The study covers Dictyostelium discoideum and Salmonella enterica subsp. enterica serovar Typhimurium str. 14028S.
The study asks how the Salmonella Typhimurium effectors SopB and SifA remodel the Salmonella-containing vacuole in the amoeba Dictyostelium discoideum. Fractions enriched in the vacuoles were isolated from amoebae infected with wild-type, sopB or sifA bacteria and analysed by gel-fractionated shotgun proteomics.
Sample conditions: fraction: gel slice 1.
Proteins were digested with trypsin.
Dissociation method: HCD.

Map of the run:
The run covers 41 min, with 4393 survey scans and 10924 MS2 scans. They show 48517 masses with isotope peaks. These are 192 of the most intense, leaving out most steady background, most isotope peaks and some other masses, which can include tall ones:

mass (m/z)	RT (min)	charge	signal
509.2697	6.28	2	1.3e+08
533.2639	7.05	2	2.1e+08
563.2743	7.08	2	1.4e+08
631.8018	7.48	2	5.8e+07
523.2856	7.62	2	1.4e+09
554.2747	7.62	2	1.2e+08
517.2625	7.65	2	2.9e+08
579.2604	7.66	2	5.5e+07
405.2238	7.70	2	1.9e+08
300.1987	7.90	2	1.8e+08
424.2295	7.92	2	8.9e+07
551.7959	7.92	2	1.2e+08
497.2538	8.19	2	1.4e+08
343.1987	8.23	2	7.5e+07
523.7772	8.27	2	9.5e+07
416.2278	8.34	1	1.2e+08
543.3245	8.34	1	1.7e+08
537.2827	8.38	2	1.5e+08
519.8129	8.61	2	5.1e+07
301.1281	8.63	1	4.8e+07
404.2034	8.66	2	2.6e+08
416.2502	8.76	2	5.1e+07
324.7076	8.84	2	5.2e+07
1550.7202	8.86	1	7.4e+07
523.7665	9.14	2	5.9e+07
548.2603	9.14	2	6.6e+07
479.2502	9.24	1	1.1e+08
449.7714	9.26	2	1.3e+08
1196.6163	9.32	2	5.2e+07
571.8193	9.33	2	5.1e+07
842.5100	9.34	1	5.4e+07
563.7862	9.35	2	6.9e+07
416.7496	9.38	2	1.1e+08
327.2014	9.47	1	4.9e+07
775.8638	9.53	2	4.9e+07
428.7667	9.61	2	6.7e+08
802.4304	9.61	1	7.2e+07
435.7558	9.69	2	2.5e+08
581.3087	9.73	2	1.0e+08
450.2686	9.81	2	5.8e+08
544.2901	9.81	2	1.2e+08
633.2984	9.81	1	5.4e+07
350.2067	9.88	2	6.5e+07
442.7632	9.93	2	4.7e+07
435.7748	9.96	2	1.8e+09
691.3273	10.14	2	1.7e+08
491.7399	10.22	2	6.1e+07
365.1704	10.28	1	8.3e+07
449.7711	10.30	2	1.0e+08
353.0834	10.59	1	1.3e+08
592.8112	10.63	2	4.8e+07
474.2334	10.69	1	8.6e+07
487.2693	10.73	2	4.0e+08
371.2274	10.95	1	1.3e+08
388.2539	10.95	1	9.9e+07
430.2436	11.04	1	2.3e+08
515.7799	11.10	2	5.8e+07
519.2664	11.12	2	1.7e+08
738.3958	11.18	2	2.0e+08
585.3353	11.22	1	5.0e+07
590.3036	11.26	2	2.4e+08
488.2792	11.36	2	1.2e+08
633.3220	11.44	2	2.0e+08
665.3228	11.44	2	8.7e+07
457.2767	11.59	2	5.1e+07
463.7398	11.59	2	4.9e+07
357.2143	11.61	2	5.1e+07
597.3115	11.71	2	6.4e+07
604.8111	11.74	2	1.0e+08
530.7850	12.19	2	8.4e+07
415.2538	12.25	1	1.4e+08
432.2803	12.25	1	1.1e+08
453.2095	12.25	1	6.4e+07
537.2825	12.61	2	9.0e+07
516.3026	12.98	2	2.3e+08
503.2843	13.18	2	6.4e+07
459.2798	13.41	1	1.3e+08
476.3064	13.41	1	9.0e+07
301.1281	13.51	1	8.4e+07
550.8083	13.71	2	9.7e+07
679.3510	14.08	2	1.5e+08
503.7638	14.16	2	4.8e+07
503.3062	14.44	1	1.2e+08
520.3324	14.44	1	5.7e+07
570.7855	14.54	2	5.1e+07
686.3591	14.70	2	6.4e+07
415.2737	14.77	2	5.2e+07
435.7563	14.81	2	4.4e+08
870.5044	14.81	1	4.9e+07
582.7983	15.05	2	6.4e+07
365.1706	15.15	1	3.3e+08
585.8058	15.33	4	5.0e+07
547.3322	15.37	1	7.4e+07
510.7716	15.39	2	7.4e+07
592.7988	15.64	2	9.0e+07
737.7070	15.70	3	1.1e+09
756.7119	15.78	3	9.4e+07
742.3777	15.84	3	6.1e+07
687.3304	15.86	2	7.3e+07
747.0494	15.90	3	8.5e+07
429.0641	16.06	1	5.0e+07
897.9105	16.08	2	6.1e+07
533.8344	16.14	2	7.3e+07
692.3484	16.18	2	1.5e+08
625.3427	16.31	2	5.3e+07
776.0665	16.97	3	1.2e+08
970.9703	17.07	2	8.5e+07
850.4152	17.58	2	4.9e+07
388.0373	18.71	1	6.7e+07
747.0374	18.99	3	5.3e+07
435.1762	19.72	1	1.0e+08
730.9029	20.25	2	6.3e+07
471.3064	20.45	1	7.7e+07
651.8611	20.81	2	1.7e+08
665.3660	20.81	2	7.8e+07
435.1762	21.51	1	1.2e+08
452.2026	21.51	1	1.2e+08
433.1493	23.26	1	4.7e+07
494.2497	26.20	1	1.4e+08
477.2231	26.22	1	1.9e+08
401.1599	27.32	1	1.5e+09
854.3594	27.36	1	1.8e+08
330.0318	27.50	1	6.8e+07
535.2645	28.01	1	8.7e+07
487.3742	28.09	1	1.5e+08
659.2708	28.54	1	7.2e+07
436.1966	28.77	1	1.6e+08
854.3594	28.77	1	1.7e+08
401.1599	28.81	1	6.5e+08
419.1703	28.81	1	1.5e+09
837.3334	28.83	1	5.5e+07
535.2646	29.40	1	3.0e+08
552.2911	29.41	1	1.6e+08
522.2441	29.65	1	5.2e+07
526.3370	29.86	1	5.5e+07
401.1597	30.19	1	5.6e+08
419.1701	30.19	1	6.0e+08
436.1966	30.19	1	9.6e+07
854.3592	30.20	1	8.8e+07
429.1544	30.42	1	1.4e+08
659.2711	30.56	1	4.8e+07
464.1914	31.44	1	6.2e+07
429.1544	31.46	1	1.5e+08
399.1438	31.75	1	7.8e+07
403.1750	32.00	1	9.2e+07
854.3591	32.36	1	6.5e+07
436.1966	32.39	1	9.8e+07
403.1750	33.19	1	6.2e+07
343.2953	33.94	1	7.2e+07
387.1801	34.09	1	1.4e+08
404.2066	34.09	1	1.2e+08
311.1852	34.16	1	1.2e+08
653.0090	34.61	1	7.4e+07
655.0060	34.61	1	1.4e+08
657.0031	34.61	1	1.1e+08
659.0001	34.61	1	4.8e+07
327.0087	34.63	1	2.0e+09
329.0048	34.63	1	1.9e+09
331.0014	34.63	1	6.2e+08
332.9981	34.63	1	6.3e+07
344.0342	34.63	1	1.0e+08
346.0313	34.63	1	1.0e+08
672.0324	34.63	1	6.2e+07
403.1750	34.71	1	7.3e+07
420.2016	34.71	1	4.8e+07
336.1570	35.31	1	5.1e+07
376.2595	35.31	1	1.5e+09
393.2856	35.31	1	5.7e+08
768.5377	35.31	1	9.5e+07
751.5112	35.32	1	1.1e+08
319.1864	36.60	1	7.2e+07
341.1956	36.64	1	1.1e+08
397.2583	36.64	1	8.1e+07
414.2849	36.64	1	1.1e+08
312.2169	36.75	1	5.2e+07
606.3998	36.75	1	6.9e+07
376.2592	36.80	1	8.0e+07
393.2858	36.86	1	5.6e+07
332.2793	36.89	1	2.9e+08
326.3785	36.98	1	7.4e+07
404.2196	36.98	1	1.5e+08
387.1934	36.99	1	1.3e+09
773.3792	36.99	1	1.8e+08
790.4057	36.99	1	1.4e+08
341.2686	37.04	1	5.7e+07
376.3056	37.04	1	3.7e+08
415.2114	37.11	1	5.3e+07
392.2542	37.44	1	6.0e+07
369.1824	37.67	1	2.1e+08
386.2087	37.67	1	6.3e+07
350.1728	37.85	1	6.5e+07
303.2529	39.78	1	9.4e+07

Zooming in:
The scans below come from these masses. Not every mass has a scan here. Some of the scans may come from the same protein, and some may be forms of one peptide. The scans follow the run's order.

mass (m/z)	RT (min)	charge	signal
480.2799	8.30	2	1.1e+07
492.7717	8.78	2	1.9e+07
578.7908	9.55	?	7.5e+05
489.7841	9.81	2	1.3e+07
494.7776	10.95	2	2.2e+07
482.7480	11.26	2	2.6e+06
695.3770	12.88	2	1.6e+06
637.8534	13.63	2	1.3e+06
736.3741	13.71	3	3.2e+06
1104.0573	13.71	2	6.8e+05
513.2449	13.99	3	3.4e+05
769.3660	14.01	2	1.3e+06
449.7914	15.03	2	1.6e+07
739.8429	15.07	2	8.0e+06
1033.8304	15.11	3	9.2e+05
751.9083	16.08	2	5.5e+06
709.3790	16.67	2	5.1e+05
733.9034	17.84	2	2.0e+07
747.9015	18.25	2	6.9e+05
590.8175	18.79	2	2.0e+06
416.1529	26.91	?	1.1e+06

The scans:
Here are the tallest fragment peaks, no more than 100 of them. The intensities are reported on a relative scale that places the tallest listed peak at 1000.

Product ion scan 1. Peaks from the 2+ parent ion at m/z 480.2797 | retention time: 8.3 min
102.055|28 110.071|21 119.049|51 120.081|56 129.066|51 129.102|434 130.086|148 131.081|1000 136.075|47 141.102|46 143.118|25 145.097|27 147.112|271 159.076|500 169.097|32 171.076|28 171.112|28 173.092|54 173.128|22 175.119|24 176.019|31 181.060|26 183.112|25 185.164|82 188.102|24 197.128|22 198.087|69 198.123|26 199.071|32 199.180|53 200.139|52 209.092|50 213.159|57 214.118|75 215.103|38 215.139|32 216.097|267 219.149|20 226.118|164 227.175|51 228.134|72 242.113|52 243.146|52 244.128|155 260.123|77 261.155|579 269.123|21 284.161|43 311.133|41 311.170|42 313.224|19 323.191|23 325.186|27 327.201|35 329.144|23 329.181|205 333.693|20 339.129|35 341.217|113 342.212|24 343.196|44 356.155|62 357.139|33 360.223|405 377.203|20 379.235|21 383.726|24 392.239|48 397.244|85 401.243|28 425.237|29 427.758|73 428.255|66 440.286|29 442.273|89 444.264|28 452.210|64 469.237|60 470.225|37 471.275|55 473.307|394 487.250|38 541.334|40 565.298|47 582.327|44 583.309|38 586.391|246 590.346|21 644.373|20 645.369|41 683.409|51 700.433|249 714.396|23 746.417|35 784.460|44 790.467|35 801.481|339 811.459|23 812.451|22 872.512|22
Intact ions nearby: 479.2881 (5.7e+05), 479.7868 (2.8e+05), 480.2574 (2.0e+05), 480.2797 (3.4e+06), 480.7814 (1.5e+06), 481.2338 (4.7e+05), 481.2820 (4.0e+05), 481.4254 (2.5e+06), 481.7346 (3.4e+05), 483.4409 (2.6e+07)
Explained peaks:
  147.112 y(1)
  261.155 y(2)
  360.223 y(3)
  473.307 y(4)
  586.391 y(5)
  700.433 y(6)
  801.481 y(7)
  401.243 y(7)^2
  872.512 y(8)
  159.076 b(2)
  260.123 b(3)
  487.250 b(5)
  129.102 y(1)-H2O
  130.086 y(1)-NH3
  243.146 y(2)-H2O
  244.128 y(2)-NH3
  342.212 y(3)-H2O
  343.196 y(3)-NH3
  683.409 y(6)-NH3
  784.460 y(7)-NH3
  392.239 y(7)-H2O^2
  427.758 y(8)-H2O^2
  242.113 b(3)-H2O
  356.155 b(4)-H2O
  357.139 b(4)-NH3
  469.237 b(5)-H2O
  470.225 b(5)-NH3
  582.327 b(6)-H2O
  583.309 b(6)-NH3
  131.081 a(2)
  471.275 p-H2O^2
  145.097 AT-CO internal
  173.092 AT internal
  185.164 LV-CO internal
  188.102 TN-CO internal
  198.087 TN-H2O internal
  199.180 LL-CO internal
  200.139 NL-CO internal
  213.159 LV internal
  214.118 VN internal
  216.097 TN internal
  227.175 LL internal
  228.134 NL internal
  311.170 TNL-H2O internal
  327.201 LVN internal
  329.181 TNL internal
  341.217 NLL internal
  440.286 NLLV internal
Ranked matches:
1. SATNLLVNK (confident, 99%)
From: EGF-like domain-containing protein (DDB_G0270488, Q55E77)

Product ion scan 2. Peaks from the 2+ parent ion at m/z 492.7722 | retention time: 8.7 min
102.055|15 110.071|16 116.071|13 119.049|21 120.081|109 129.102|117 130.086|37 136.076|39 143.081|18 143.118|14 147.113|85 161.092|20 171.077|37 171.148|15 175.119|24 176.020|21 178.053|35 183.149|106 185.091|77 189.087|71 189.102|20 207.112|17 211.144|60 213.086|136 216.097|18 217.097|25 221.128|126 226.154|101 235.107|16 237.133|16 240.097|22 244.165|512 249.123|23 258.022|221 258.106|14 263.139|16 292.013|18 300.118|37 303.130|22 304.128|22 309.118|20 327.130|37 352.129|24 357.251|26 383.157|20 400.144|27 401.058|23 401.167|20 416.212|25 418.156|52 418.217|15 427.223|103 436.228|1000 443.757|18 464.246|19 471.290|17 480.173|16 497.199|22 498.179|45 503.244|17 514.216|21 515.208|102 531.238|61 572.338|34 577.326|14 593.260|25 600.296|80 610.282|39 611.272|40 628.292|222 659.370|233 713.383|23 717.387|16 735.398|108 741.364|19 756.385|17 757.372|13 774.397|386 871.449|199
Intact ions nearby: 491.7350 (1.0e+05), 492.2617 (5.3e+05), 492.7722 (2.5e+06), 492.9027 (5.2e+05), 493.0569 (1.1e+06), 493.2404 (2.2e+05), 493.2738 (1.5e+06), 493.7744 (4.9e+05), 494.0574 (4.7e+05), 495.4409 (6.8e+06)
Explained peaks:
  147.113 y(1)
  244.165 y(2)
  357.251 y(3)
  471.290 y(4)
  572.338 y(5)
  659.370 y(6)
  774.397 y(7)
  871.449 y(8)
  436.228 y(8)^2
  211.144 b(2)
  628.292 b(6)
  129.102 y(1)-H2O
  130.086 y(1)-NH3
  226.154 y(2)-H2O
  756.385 y(7)-H2O
  757.372 y(7)-NH3
  427.223 y(8)-H2O^2
  610.282 b(6)-H2O
  183.149 a(2)
  600.296 a(6)
  161.092 ST-CO internal
  171.077 ST-H2O internal
  185.091 PD-CO internal
  189.087 ST internal
  213.086 PD internal
  216.097 TN internal
  300.118 PDS internal
  303.130 STN internal
  401.167 PDST internal
  416.212 STNI internal
  418.156 DSTN internal
  515.208 PDSTN internal
Ranked matches:
1. LPDSTNIPK (confident, 99%)
From: EGF-like domain-containing protein (DDB_G0270488, Q55E77)

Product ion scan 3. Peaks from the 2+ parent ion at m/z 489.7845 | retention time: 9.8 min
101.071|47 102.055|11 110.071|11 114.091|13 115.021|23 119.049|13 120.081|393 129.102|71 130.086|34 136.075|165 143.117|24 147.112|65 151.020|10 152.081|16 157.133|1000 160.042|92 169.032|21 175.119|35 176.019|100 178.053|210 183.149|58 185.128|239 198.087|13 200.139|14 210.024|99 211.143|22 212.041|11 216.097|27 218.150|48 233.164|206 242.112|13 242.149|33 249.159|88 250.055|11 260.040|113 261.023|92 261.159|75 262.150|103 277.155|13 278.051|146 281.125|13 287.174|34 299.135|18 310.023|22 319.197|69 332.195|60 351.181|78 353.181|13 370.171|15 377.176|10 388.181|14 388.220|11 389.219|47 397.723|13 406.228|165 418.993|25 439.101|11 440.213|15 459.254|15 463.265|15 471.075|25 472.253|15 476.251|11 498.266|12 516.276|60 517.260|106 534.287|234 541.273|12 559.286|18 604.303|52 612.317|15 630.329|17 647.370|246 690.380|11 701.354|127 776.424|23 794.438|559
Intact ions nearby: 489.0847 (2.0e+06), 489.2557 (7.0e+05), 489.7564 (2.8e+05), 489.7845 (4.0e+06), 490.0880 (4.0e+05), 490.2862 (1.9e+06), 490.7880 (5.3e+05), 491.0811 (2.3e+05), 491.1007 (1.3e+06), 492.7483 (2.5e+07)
Explained peaks:
  147.112 y(1)
  218.150 y(2)
  319.197 y(3)
  406.228 y(4)
  534.287 y(5)
  647.370 y(6)
  794.438 y(7)
  397.723 y(7)^2
  185.128 b(2)
  332.195 b(3)
  129.102 y(1)-H2O
  130.086 y(1)-NH3
  200.139 y(2)-H2O
  388.220 y(4)-H2O
  516.276 y(5)-H2O
  517.260 y(5)-NH3
  776.424 y(7)-H2O
  157.133 a(2)
  198.087 QS-H2O internal
  216.097 QS internal
  233.164 IF-CO internal
  242.149 LQ internal
  261.159 IF internal
  388.181 QSTA internal
  389.219 FLQ internal
  476.251 FLQS internal
  101.071 imm. Q
  120.081 imm. F
Ranked matches:
1. AIFLQSTAK (confident, 99%)
From: EGF-like domain-containing protein (DDB_G0270488, Q55E77)

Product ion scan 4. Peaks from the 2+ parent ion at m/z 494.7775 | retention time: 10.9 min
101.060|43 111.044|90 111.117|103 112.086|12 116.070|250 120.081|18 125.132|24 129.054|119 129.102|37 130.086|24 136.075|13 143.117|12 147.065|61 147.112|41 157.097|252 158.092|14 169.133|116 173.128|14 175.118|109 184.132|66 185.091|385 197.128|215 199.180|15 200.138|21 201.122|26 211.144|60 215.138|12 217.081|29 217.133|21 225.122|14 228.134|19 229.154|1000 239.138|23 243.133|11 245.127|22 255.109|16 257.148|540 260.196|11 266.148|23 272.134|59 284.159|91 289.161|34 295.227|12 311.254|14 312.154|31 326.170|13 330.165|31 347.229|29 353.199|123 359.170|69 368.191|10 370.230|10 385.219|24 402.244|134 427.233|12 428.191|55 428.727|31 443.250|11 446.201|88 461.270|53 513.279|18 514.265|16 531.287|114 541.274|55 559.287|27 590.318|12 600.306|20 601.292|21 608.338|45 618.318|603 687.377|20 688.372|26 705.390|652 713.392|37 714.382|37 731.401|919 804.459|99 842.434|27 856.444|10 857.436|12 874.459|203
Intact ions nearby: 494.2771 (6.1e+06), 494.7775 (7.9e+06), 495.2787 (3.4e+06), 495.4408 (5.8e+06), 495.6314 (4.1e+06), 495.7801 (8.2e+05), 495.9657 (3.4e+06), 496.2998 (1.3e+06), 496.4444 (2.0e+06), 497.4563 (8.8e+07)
Explained peaks:
  147.112 y(1)
  260.196 y(2)
  347.229 y(3)
  461.270 y(4)
  608.338 y(5)
  705.390 y(6)
  353.199 y(6)^2
  804.459 y(7)
  185.091 b(2)
  284.159 b(3)
  842.434 b(8)
  129.102 y(1)-H2O
  130.086 y(1)-NH3
  687.377 y(6)-H2O
  266.148 b(3)-H2O
  157.097 a(2)
  359.170 PFN internal
  446.201 PFNS internal
  559.287 PFNSI internal
  120.081 imm. F
Ranked matches:
1. SPVPFNSIK (confident, 99%)
From: EGF-like domain-containing protein (DDB_G0270488, Q55E77)

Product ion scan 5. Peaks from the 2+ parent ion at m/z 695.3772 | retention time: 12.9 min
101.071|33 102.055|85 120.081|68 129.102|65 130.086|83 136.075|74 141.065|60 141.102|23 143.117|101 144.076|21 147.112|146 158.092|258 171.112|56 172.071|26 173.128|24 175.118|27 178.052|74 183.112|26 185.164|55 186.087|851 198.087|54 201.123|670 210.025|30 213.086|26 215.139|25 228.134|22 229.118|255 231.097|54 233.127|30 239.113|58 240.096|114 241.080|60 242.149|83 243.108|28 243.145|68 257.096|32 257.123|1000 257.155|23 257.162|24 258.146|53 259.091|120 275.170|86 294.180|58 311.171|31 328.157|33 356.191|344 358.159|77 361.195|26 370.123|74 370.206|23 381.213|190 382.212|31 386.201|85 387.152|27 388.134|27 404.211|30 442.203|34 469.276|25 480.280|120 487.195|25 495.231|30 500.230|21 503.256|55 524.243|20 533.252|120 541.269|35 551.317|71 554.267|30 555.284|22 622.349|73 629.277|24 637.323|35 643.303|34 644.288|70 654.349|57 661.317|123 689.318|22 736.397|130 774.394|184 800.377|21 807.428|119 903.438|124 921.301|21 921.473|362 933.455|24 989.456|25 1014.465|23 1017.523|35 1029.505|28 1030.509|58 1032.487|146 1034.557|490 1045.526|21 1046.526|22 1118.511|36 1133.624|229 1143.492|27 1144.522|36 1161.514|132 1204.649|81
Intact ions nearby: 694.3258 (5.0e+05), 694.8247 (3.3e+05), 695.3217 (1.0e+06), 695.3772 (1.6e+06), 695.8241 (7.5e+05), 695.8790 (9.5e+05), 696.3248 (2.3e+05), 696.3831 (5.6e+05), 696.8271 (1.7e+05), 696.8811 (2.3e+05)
Explained peaks:
  147.112 y(1)
  294.180 y(2)
  381.213 y(3)
  480.280 y(4)
  551.317 y(5)
  622.349 y(6)
  736.397 y(7)
  807.428 y(8)
  921.473 y(9)
  1034.557 y(10)
  1133.624 y(11)
  1204.649 y(12)
  186.087 b(2)
  257.123 b(3)
  356.191 b(4)
  469.276 b(5)
  654.349 b(7)
  129.102 y(1)-H2O
  130.086 y(1)-NH3
  1017.523 y(10)-NH3
  239.113 b(3)-H2O
  240.096 b(3)-NH3
  637.323 b(7)-NH3
  158.092 a(2)
  143.117 AV-CO internal
  171.112 AV internal
  228.134 IN internal
  242.149 AAV internal
  258.146 AVS internal
  328.157 ANAA internal
  120.081 imm. F
Ranked matches:
1. NAAVINANAAVSFK (confident, 99%)
From: EGF-like domain-containing protein (DDB_G0270488, Q55E77)
Apparently also in the isolation window: DLEEELQEEQK (2+), giving b(2) 229.118, y(2) 275.170, b(3) 358.159, y(3) 404.211, y(4) 533.252, y(5) 661.317, y(6) 774.394, y(7) 903.438, y(9) 1161.514

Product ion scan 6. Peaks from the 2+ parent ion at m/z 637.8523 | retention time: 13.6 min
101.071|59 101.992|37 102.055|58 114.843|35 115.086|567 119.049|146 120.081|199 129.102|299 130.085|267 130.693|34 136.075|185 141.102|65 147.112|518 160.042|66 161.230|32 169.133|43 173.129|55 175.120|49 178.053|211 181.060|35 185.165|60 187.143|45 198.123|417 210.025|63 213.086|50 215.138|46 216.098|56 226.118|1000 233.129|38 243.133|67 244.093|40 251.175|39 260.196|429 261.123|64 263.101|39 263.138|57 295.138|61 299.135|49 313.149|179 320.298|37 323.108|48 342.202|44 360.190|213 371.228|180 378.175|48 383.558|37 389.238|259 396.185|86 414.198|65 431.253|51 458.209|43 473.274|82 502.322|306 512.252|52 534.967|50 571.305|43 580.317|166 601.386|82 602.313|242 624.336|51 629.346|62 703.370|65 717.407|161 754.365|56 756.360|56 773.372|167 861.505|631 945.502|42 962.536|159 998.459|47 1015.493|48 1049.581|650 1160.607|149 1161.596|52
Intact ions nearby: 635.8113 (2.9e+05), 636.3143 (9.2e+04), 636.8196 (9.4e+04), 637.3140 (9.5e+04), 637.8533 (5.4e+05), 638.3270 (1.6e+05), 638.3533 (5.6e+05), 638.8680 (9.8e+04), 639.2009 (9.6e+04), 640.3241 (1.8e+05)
Explained peaks:
  147.112 y(1)
  260.196 y(2)
  389.238 y(3)
  502.322 y(4)
  601.386 y(5)
  861.505 y(7)
  431.253 y(7)^2
  1049.581 y(9)
  226.118 b(2)
  313.149 b(3)
  414.198 b(4)
  129.102 y(1)-H2O
  130.085 y(1)-NH3
  371.228 y(3)-H2O
  1160.607 y(10)-NH3
  580.317 y(10)-H2O^2
  295.138 b(3)-H2O
  396.185 b(4)-H2O
  756.360 b(7)-NH3
  198.123 a(2)
  215.138 LE-CO internal
  216.098 QS internal
  233.129 PY-CO internal
  243.133 LE internal
  261.123 PY internal
  263.138 YV internal
  342.202 VLE internal
  360.190 PYV internal
  473.274 PYVL internal
  602.313 PYVLE internal
  101.071 imm. Q
  102.055 imm. E
  136.075 imm. Y
Ranked matches:
1. PQSTPYVLEIK (confident, 99%)
From: EGF-like domain-containing protein (DDB_G0270488, Q55E77)

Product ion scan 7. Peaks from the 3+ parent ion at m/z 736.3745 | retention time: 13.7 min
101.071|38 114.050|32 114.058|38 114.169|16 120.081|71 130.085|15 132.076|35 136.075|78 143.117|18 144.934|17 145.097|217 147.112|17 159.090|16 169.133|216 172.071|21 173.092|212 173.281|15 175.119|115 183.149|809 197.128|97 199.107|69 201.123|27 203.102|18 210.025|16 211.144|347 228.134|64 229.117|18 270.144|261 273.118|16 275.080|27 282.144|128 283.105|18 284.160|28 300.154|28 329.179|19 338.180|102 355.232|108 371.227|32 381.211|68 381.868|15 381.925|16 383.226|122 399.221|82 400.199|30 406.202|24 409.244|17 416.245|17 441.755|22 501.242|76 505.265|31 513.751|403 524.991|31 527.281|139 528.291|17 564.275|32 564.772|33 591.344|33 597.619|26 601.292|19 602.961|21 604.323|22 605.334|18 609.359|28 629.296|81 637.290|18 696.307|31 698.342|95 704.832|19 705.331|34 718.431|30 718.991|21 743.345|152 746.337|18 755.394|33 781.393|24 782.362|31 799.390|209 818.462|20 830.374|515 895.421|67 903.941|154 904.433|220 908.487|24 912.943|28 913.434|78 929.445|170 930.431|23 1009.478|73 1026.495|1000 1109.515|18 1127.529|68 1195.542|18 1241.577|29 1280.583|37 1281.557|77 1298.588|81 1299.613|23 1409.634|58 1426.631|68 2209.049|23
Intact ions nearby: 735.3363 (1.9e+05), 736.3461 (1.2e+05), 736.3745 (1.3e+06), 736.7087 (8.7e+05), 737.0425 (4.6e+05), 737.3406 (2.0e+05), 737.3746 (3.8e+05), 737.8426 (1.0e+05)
Explained peaks:
  175.119 y(1)
  338.180 y(2)
  501.242 y(3)
  629.296 y(4)
  743.345 y(5)
  830.374 y(6)
  929.445 y(7)
  1026.495 y(8)
  513.751 y(8)^2
  1127.529 y(9)
  564.275 y(9)^2
  1241.577 y(10)
  1298.588 y(11)
  912.943 y(16)^2
  173.092 b(2)
  270.144 b(3)
  383.226 b(4)
  1009.478 y(8)-NH3
  1280.583 y(11)-H2O
  1409.634 y(12)-NH3
  704.832 y(12)-H2O^2
  705.331 y(12)-NH3^2
  903.941 y(16)-H2O^2
  904.433 y(16)-NH3^2
  145.097 a(2)
  355.232 a(4)
  169.133 PV-CO internal
  172.071 GN internal
  183.149 PI-CO internal
  197.128 PV internal
  199.107 PT internal
  201.123 TV internal
  203.102 TT internal
  211.144 PI internal
  228.134 VQ internal
  273.118 GNT internal
  282.144 PTT-H2O internal
  284.160 PVS internal
  300.154 PTT internal
  329.179 TVQ internal
  399.221 PTTV internal
  409.244 PIPT internal
  527.281 PTTVQ internal
  609.359 PIPTTV internal
  101.071 imm. Q
  136.075 imm. Y
  564.772 y(9)^2+i
Ranked matches:
1. TAPIPTTVQGNTPVSNQYYR (confident, 99%)
From: EGF-like domain-containing protein (DDB_G0270488, Q55E77)

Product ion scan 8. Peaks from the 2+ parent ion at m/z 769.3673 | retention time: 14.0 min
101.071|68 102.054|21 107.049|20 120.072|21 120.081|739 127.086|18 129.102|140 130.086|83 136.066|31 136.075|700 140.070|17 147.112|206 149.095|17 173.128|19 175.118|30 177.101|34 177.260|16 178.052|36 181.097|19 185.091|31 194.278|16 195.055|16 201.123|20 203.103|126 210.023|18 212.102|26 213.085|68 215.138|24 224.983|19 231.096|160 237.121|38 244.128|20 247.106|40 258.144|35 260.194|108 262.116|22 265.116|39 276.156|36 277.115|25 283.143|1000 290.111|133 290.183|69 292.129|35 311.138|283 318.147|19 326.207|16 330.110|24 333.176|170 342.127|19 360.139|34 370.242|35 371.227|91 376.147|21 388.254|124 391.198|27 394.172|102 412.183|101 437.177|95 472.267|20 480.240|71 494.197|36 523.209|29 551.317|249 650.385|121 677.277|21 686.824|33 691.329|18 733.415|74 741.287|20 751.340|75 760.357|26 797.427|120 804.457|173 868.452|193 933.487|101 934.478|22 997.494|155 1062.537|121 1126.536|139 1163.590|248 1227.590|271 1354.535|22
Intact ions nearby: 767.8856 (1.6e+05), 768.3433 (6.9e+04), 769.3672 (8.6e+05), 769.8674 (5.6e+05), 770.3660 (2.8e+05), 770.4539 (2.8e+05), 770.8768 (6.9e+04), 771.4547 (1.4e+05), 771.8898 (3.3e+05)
Explained peaks:
  147.112 y(1)
  260.194 y(2)
  388.254 y(3)
  551.317 y(4)
  650.385 y(5)
  797.427 y(6)
  868.452 y(7)
  997.494 y(8)
  1126.536 y(9)
  1227.590 y(10)
  311.138 b(2)
  412.183 b(3)
  129.102 y(1)-H2O
  130.086 y(1)-NH3
  370.242 y(3)-H2O
  371.227 y(3)-NH3
  804.457 y(7)-CH4SO
  1062.537 y(9)-CH4SO
  1163.590 y(10)-CH4SO
  686.824 y(11)-H2O^2
  394.172 b(3)-H2O
  523.209 b(4)-H2O
  283.143 a(2)
  760.357 p-H2O^2
  203.103 TE-CO internal
  213.085 TE-H2O internal
  231.096 TE internal
  237.121 YT-CO internal
  247.106 YT-H2O internal
  265.116 YT internal
  292.129 YQ internal
  318.147 AM[Oxidation]V internal
  342.127 TEE-H2O internal
  360.139 TEE internal
  391.198 VYQ internal
  101.071 imm. Q
  102.054 imm. E
  120.081 imm. F
  136.075 imm. Y
Ranked matches:
1. FYTEEAM[Oxidation]VYQLK (confident, 99%)
From: EGF-like domain-containing protein (DDB_G0270488, Q55E77)

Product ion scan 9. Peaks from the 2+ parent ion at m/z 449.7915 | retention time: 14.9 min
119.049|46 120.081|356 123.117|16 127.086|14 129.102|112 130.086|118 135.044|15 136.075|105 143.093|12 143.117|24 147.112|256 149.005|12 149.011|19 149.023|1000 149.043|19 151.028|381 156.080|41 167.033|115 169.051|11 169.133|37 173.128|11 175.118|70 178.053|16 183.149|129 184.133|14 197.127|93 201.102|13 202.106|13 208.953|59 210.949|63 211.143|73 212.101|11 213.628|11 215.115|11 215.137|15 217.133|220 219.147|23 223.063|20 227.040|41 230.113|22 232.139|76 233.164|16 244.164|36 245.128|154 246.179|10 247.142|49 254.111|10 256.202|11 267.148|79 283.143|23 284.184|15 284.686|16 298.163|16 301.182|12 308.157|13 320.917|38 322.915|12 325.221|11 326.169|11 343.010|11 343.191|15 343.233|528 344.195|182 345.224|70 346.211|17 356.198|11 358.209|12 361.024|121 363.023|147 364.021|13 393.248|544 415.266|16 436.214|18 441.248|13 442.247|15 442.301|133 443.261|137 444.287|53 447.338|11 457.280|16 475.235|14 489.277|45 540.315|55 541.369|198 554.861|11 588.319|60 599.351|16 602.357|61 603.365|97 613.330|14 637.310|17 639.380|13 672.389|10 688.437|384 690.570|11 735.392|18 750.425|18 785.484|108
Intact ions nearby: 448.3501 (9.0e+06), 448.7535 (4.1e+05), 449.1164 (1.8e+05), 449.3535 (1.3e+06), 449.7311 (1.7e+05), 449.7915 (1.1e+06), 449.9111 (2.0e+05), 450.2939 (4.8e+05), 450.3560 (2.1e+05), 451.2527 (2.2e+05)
Explained peaks:
  147.112 y(1)
  246.179 y(2)
  343.233 y(3)
  442.301 y(4)
  541.369 y(5)
  688.437 y(6)
  785.484 y(7)
  393.248 y(7)^2
  211.143 b(2)
  358.209 b(3)
  457.280 b(4)
  129.102 y(1)-H2O
  130.086 y(1)-NH3
  325.221 y(3)-H2O
  183.149 a(2)
  344.195 PFV internal
  346.211 FVV internal
  443.261 PFVV internal
  540.315 PFVVP internal
  639.380 PFVVPV internal
  120.081 imm. F
Ranked matches:
1. LPFVVPVK (confident, 99%)
From: EGF-like domain-containing protein (DDB_G0270488, Q55E77)

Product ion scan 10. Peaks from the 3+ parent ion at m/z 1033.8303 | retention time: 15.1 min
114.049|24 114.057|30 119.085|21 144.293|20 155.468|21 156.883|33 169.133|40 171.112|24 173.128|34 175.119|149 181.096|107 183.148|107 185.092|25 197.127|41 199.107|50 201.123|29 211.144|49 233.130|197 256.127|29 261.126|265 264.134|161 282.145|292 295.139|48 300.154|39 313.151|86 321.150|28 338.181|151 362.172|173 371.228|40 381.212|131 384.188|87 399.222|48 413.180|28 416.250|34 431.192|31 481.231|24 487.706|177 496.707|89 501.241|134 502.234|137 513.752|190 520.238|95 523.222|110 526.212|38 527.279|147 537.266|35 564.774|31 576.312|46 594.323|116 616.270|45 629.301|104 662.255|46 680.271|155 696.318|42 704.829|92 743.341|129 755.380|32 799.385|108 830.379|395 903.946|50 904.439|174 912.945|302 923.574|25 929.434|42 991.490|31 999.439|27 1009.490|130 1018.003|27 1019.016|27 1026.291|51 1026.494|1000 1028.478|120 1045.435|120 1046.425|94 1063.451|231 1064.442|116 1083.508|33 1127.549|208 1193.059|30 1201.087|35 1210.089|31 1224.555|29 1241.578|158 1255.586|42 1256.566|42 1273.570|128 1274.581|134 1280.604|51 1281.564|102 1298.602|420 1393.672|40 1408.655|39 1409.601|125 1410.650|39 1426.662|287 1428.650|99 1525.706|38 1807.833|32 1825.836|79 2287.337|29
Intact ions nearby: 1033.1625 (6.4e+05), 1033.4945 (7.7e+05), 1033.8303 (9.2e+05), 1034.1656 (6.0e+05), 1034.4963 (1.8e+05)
Explained peaks:
  175.119 y(1)
  338.181 y(2)
  501.241 y(3)
  629.301 y(4)
  743.341 y(5)
  830.379 y(6)
  929.434 y(7)
  1026.494 y(8)
  513.752 y(8)^2
  1127.549 y(9)
  1241.578 y(10)
  1298.602 y(11)
  1426.662 y(12)
  1525.706 y(13)
  912.945 y(16)^2
  1018.003 y(18)^2
  261.126 b(2)
  362.172 b(3)
  520.238 b(5)
  680.271 b(6)
  1063.451 b(10)
  1273.570 b(12)
  321.150 y(2)-NH3
  1224.555 y(10)-NH3
  1280.604 y(11)-H2O
  1281.564 y(11)-NH3
  1408.655 y(12)-H2O
  704.829 y(12)-H2O^2
  1807.833 y(16)-NH3
  903.946 y(16)-H2O^2
  904.439 y(16)-NH3^2
  1009.490 y(18)-NH3^2
  1201.087 y(22)-NH3^2
  1410.650 y(26)-NH3^2
  197.127 b(2)-CH4SO
  431.192 b(4)-H2O
  502.234 b(5)-H2O
  616.270 b(6)-CH4SO
  662.255 b(6)-H2O
  1045.435 b(10)-H2O
  1046.425 b(10)-NH3
  1255.586 b(12)-H2O
  1256.566 b(12)-NH3
  233.130 a(2)
  171.112 PT-CO internal
  173.128 TV-CO internal
  181.096 PT-H2O internal
  183.148 PI-CO internal
  199.107 PT internal
  201.123 TV internal
  211.144 PI internal
  282.145 PTT-H2O internal
  295.139 PNT-H2O internal
  300.154 PTT internal
  313.151 PNT internal
  384.188 PNTA internal
  399.222 PTTV internal
  527.279 PTTVQ internal
  594.323 PNTAPI internal
  1274.581 b(12)+i
Ranked matches:
1. M[Oxidation]ITSAC[Carbamidomethyl]PNTAPIPTTVQGNTPVSNQYYR at M+2 (confident, 99%)
From: EGF-like domain-containing protein (DDB_G0270488, Q55E77)

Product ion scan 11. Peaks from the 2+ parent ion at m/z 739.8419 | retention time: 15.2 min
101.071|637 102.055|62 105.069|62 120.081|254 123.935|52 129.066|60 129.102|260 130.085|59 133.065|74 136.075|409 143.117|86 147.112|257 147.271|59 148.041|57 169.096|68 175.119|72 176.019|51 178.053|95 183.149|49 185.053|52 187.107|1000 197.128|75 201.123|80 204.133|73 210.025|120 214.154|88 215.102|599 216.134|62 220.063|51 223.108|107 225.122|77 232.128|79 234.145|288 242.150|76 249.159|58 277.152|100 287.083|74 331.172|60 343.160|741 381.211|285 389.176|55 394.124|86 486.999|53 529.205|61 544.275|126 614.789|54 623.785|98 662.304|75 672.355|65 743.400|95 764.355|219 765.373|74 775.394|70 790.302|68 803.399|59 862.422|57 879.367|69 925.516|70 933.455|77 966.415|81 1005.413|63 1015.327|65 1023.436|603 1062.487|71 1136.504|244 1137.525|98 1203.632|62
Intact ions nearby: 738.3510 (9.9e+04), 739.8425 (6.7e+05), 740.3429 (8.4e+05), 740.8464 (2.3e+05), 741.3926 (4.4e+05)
Explained peaks:
  147.112 y(1)
  234.145 y(2)
  381.211 y(3)
  544.275 y(4)
  764.355 y(6)
  966.415 y(8)
  1023.436 y(9)
  215.102 b(2)
  343.160 b(3)
  129.102 y(1)-H2O
  130.085 y(1)-NH3
  216.134 y(2)-H2O
  1005.413 y(9)-H2O
  623.785 y(11)-H2O^2
  187.107 a(2)
  214.154 QI-CO internal
  242.150 QI internal
  101.071 imm. Q
  120.081 imm. F
  136.075 imm. Y
Ranked matches:
1. DVQIGSDGYYFSK (confident, 99%)
From: EGF-like domain-containing protein (DDB_G0270488, Q55E77)

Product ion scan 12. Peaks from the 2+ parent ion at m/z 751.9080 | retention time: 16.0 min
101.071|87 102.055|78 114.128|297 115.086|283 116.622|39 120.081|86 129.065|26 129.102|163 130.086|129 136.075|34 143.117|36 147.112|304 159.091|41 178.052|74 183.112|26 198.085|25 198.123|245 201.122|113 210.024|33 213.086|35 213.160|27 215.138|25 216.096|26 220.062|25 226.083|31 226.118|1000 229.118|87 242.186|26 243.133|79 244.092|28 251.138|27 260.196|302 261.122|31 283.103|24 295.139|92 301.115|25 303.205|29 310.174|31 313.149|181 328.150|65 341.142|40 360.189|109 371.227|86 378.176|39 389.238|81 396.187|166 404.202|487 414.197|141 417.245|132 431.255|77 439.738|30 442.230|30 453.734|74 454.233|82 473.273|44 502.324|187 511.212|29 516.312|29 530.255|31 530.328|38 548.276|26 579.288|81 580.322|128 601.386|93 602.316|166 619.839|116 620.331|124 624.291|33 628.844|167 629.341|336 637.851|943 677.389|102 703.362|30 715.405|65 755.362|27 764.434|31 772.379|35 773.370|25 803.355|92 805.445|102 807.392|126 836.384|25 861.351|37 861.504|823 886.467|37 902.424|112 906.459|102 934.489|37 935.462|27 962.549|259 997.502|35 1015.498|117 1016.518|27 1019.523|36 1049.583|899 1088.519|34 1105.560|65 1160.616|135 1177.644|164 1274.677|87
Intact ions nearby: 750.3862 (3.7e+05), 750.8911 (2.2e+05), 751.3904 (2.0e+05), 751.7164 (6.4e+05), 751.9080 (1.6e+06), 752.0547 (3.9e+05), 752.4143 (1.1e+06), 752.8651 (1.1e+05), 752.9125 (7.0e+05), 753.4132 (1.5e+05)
Compared with scan 6, the neutral mass is about 228.11 Da heavier. Shared peaks include that scan's y(1), y(2), y(3), y(4), y(5), y(7), y(7)^2 and y(9).
Explained peaks:
  147.112 y(1)
  260.196 y(2)
  389.238 y(3)
  502.324 y(4)
  601.386 y(5)
  861.504 y(7)
  431.255 y(7)^2
  962.549 y(8)
  1049.583 y(9)
  1177.644 y(10)
  637.851 y(11)^2
  229.118 b(2)
  902.424 b(8)
  129.102 y(1)-H2O
  130.086 y(1)-NH3
  242.186 y(2)-H2O
  371.227 y(3)-H2O
  1160.616 y(10)-NH3
  580.322 y(10)-H2O^2
  628.844 y(11)-H2O^2
  629.341 y(11)-NH3^2
  624.291 b(6)-H2O
  201.122 a(2)
  198.085 QS-H2O internal
  198.123 PQ-CO internal
  213.086 DP internal
  213.160 VL internal
  215.138 LE-CO internal
  216.096 QS internal
  226.118 PQ internal
  243.133 LE internal
  261.122 PY internal
  295.139 PQS-H2O internal
  313.149 PQS internal
  341.142 DPQ internal
  360.189 PYV internal
  414.197 PQST internal
  473.273 PYVL internal
  602.316 PYVLE internal
  715.405 PYVLEI internal
  101.071 imm. Q
  102.055 imm. E
  136.075 imm. Y
Ranked matches:
1. LDPQSTPYVLEIK (confident, 99%)
From: EGF-like domain-containing protein (DDB_G0270488, Q55E77)

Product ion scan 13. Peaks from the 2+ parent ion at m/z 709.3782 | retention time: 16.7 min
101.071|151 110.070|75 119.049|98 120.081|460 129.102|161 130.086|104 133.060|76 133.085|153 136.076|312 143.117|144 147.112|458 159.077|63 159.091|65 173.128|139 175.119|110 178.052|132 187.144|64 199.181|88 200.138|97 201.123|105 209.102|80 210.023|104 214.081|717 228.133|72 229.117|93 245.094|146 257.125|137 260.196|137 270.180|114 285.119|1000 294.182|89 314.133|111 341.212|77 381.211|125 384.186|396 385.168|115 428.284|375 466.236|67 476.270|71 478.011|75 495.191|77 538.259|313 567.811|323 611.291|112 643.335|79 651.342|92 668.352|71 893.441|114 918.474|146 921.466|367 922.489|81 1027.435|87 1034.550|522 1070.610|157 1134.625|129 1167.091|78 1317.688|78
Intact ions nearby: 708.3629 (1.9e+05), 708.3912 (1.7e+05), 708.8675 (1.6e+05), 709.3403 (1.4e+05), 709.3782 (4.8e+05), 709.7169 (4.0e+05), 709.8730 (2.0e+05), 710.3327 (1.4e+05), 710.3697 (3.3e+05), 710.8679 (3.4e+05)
Compared with scan 5, the neutral mass is about 28.00 Da heavier. The peaks in common include scan 5's y(1), y(2), y(3), y(9) and y(10). Shifted by that mass: scan 5's b(3) to 285.119, b(4) to 384.186.
Explained peaks:
  147.112 y(1)
  294.182 y(2)
  381.211 y(3)
  921.466 y(9)
  1034.550 y(10)
  214.081 b(2)
  285.119 b(3)
  384.186 b(4)
  129.102 y(1)-H2O
  130.086 y(1)-NH3
  257.125 a(3)
  200.138 IN-CO internal
  228.133 IN internal
  120.081 imm. F
Ranked matches:
1. [Formyl]-NAAVINANAAVSFK (fairly confident, 85%)
2. other (doubtful, 15%)
From: EGF-like domain-containing protein (DDB_G0270488, Q55E77)

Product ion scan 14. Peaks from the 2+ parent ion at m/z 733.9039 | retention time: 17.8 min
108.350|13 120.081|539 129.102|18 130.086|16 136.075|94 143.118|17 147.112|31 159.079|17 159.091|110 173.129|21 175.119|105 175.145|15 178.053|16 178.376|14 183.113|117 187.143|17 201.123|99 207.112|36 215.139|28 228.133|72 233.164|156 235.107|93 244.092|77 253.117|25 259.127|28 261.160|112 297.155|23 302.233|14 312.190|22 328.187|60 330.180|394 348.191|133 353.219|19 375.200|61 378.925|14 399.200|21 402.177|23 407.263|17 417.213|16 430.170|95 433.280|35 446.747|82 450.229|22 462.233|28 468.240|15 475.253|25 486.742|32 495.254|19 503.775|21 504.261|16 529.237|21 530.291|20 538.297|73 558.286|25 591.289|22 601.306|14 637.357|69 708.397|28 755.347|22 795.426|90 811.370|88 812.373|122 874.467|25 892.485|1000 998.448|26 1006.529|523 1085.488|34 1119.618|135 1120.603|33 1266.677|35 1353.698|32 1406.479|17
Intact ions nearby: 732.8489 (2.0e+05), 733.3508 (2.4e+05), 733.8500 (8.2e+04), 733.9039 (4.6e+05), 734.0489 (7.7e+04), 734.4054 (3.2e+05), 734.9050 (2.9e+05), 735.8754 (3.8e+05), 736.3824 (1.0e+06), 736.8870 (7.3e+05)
Explained peaks:
  175.119 y(1)
  538.297 y(4)
  637.357 y(5)
  708.397 y(6)
  795.426 y(7)
  892.485 y(8)
  446.747 y(8)^2
  1006.529 y(9)
  503.775 y(9)^2
  1119.618 y(10)
  1266.677 y(11)
  1353.698 y(12)
  201.123 b(2)
  348.191 b(3)
  874.467 y(8)-H2O
  495.254 y(9)-NH3^2
  183.113 b(2)-H2O
  330.180 b(3)-H2O
  558.286 b(5)-NH3
  173.129 a(2)
  207.112 SF-CO internal
  228.133 IN internal
  233.164 FI-CO internal
  235.107 SF internal
  261.160 FI internal
  375.200 FIN internal
  462.233 SFIN internal
  120.081 imm. F
  136.075 imm. Y
Ranked matches:
1. ISFINPSAVSYIR (confident, 99%)
From: EGF-like domain-containing protein (DDB_G0270488, Q55E77)

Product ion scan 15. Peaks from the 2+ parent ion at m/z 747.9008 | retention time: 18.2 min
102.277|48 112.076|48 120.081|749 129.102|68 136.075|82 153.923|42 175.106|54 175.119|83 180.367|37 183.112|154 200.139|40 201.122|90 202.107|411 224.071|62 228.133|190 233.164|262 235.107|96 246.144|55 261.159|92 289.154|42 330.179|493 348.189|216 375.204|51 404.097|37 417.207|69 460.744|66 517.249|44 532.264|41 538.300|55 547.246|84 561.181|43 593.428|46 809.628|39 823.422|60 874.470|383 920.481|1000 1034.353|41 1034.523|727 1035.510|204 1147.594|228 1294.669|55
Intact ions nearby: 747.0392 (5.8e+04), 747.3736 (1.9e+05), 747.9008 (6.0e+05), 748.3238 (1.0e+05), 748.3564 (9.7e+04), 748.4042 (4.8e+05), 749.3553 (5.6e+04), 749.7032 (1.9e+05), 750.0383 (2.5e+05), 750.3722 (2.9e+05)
Against scan 14, the neutral mass is about 27.99 Da heavier. The peaks in common include scan 14's b(2), b(3), y(1) and y(4). Shifted by that mass, divided by the ion's charge: scan 14's y(7) to 823.422, y(8) to 920.481, y(8)^2 to 460.744, y(9) to 1034.523, y(10) to 1147.594.
Explained peaks:
  175.119 y(1)
  538.300 y(4)
  823.422 y(7)
  920.481 y(8)
  460.744 y(8)^2
  1034.523 y(9)
  1147.594 y(10)
  1294.669 y(11)
  201.122 b(2)
  348.189 b(3)
  183.112 b(2)-H2O
  330.179 b(3)-H2O
  200.139 IN-CO internal
  228.133 IN internal
  233.164 FI-CO internal
  235.107 SF internal
  261.159 FI internal
  375.204 FIN internal
  120.081 imm. F
  136.075 imm. Y
Ranked matches:
1. ISFINPS[Formyl]AVSYIR (leaning, 80%)
2. ISFINPSAVS[Formyl]YIR (doubtful, 5%)
3. other (doubtful, 15%)
From: EGF-like domain-containing protein (DDB_G0270488, Q55E77)

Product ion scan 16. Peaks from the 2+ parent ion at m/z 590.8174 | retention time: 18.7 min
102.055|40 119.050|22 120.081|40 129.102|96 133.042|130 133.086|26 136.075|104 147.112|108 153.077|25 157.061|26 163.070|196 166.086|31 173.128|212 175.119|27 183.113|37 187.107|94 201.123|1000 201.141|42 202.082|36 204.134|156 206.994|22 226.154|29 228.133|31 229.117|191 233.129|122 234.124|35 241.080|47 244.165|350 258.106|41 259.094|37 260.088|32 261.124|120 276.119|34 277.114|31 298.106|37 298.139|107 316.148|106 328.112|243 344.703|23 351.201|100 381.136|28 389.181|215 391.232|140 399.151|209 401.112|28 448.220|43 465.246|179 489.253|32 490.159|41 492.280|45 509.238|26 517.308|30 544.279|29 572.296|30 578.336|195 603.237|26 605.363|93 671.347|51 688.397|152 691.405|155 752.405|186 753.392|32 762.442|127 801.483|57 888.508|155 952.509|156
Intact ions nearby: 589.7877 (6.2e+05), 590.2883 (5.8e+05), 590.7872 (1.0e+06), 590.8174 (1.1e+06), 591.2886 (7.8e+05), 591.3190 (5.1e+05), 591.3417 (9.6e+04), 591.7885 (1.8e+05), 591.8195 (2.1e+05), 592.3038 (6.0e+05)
Explained peaks:
  147.112 y(1)
  244.165 y(2)
  391.232 y(3)
  492.280 y(4)
  605.363 y(5)
  752.405 y(6)
  952.509 y(8)
  229.117 b(2)
  316.148 b(3)
  129.102 y(1)-H2O
  226.154 y(2)-H2O
  688.397 y(6)-CH4SO
  801.483 y(7)-CH4SO
  298.139 b(3)-H2O
  671.347 b(6)-H2O
  201.123 a(2)
  509.238 M[Oxidation]LTF internal
  120.081 imm. F
Ranked matches:
1. DLSIM[Oxidation]LTFPK (confident, 99%)
From: EGF-like domain-containing protein (DDB_G0270488, Q55E77)

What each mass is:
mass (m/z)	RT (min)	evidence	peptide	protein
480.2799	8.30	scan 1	SATNLLVNK	EGF-like domain-containing protein (Q55E77)
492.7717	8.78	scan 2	LPDSTNIPK	EGF-like domain-containing protein (Q55E77)
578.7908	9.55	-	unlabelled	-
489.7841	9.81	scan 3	AIFLQSTAK	EGF-like domain-containing protein (Q55E77)
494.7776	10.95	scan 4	SPVPFNSIK	EGF-like domain-containing protein (Q55E77)
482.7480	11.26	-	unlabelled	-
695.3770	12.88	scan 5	NAAVINANAAVSFK	EGF-like domain-containing protein (Q55E77)
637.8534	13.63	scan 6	PQSTPYVLEIK	EGF-like domain-containing protein (Q55E77)
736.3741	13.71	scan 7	TAPIPTTVQGNTPVSNQYYR	EGF-like domain-containing protein (Q55E77)
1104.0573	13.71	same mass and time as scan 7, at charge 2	TAPIPTTVQGNTPVSNQYYR	EGF-like domain-containing protein (Q55E77)
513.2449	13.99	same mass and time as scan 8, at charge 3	FYTEEAM[Oxidation]VYQLK	EGF-like domain-containing protein (Q55E77)
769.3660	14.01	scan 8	FYTEEAM[Oxidation]VYQLK	EGF-like domain-containing protein (Q55E77)
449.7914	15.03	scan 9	LPFVVPVK	EGF-like domain-containing protein (Q55E77)
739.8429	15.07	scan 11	DVQIGSDGYYFSK	EGF-like domain-containing protein (Q55E77)
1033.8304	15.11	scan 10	M[Oxidation]ITSAC[Carbamidomethyl]PNTAPIPTTVQGNTPVSNQYYR at M+2	EGF-like domain-containing protein (Q55E77)
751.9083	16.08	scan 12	LDPQSTPYVLEIK	EGF-like domain-containing protein (Q55E77)
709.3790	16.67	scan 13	[Formyl]-NAAVINANAAVSFK	EGF-like domain-containing protein (Q55E77)
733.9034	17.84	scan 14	ISFINPSAVSYIR	EGF-like domain-containing protein (Q55E77)
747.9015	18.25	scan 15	ISFINPS[Formyl]AVSYIR (site uncertain)	EGF-like domain-containing protein (Q55E77)
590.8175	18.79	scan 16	DLSIM[Oxidation]LTFPK	EGF-like domain-containing protein (Q55E77)
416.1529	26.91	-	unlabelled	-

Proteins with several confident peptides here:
- Scans 1, 2, 3, 4, 5, 6, 7, 8, 9, 10, 11, 12, 13, 14, 15 and 16: 14 peptides of EGF-like domain-containing protein (DDB_G0270488, Q55E77). These scans cover residues 731-742, 822-829, 1064-1091, 1174-1182, 1246-1258, 1299-1311, 1365-1377, 1508-1516, 1548-1580 and 1871-1879 of its 3534 residues.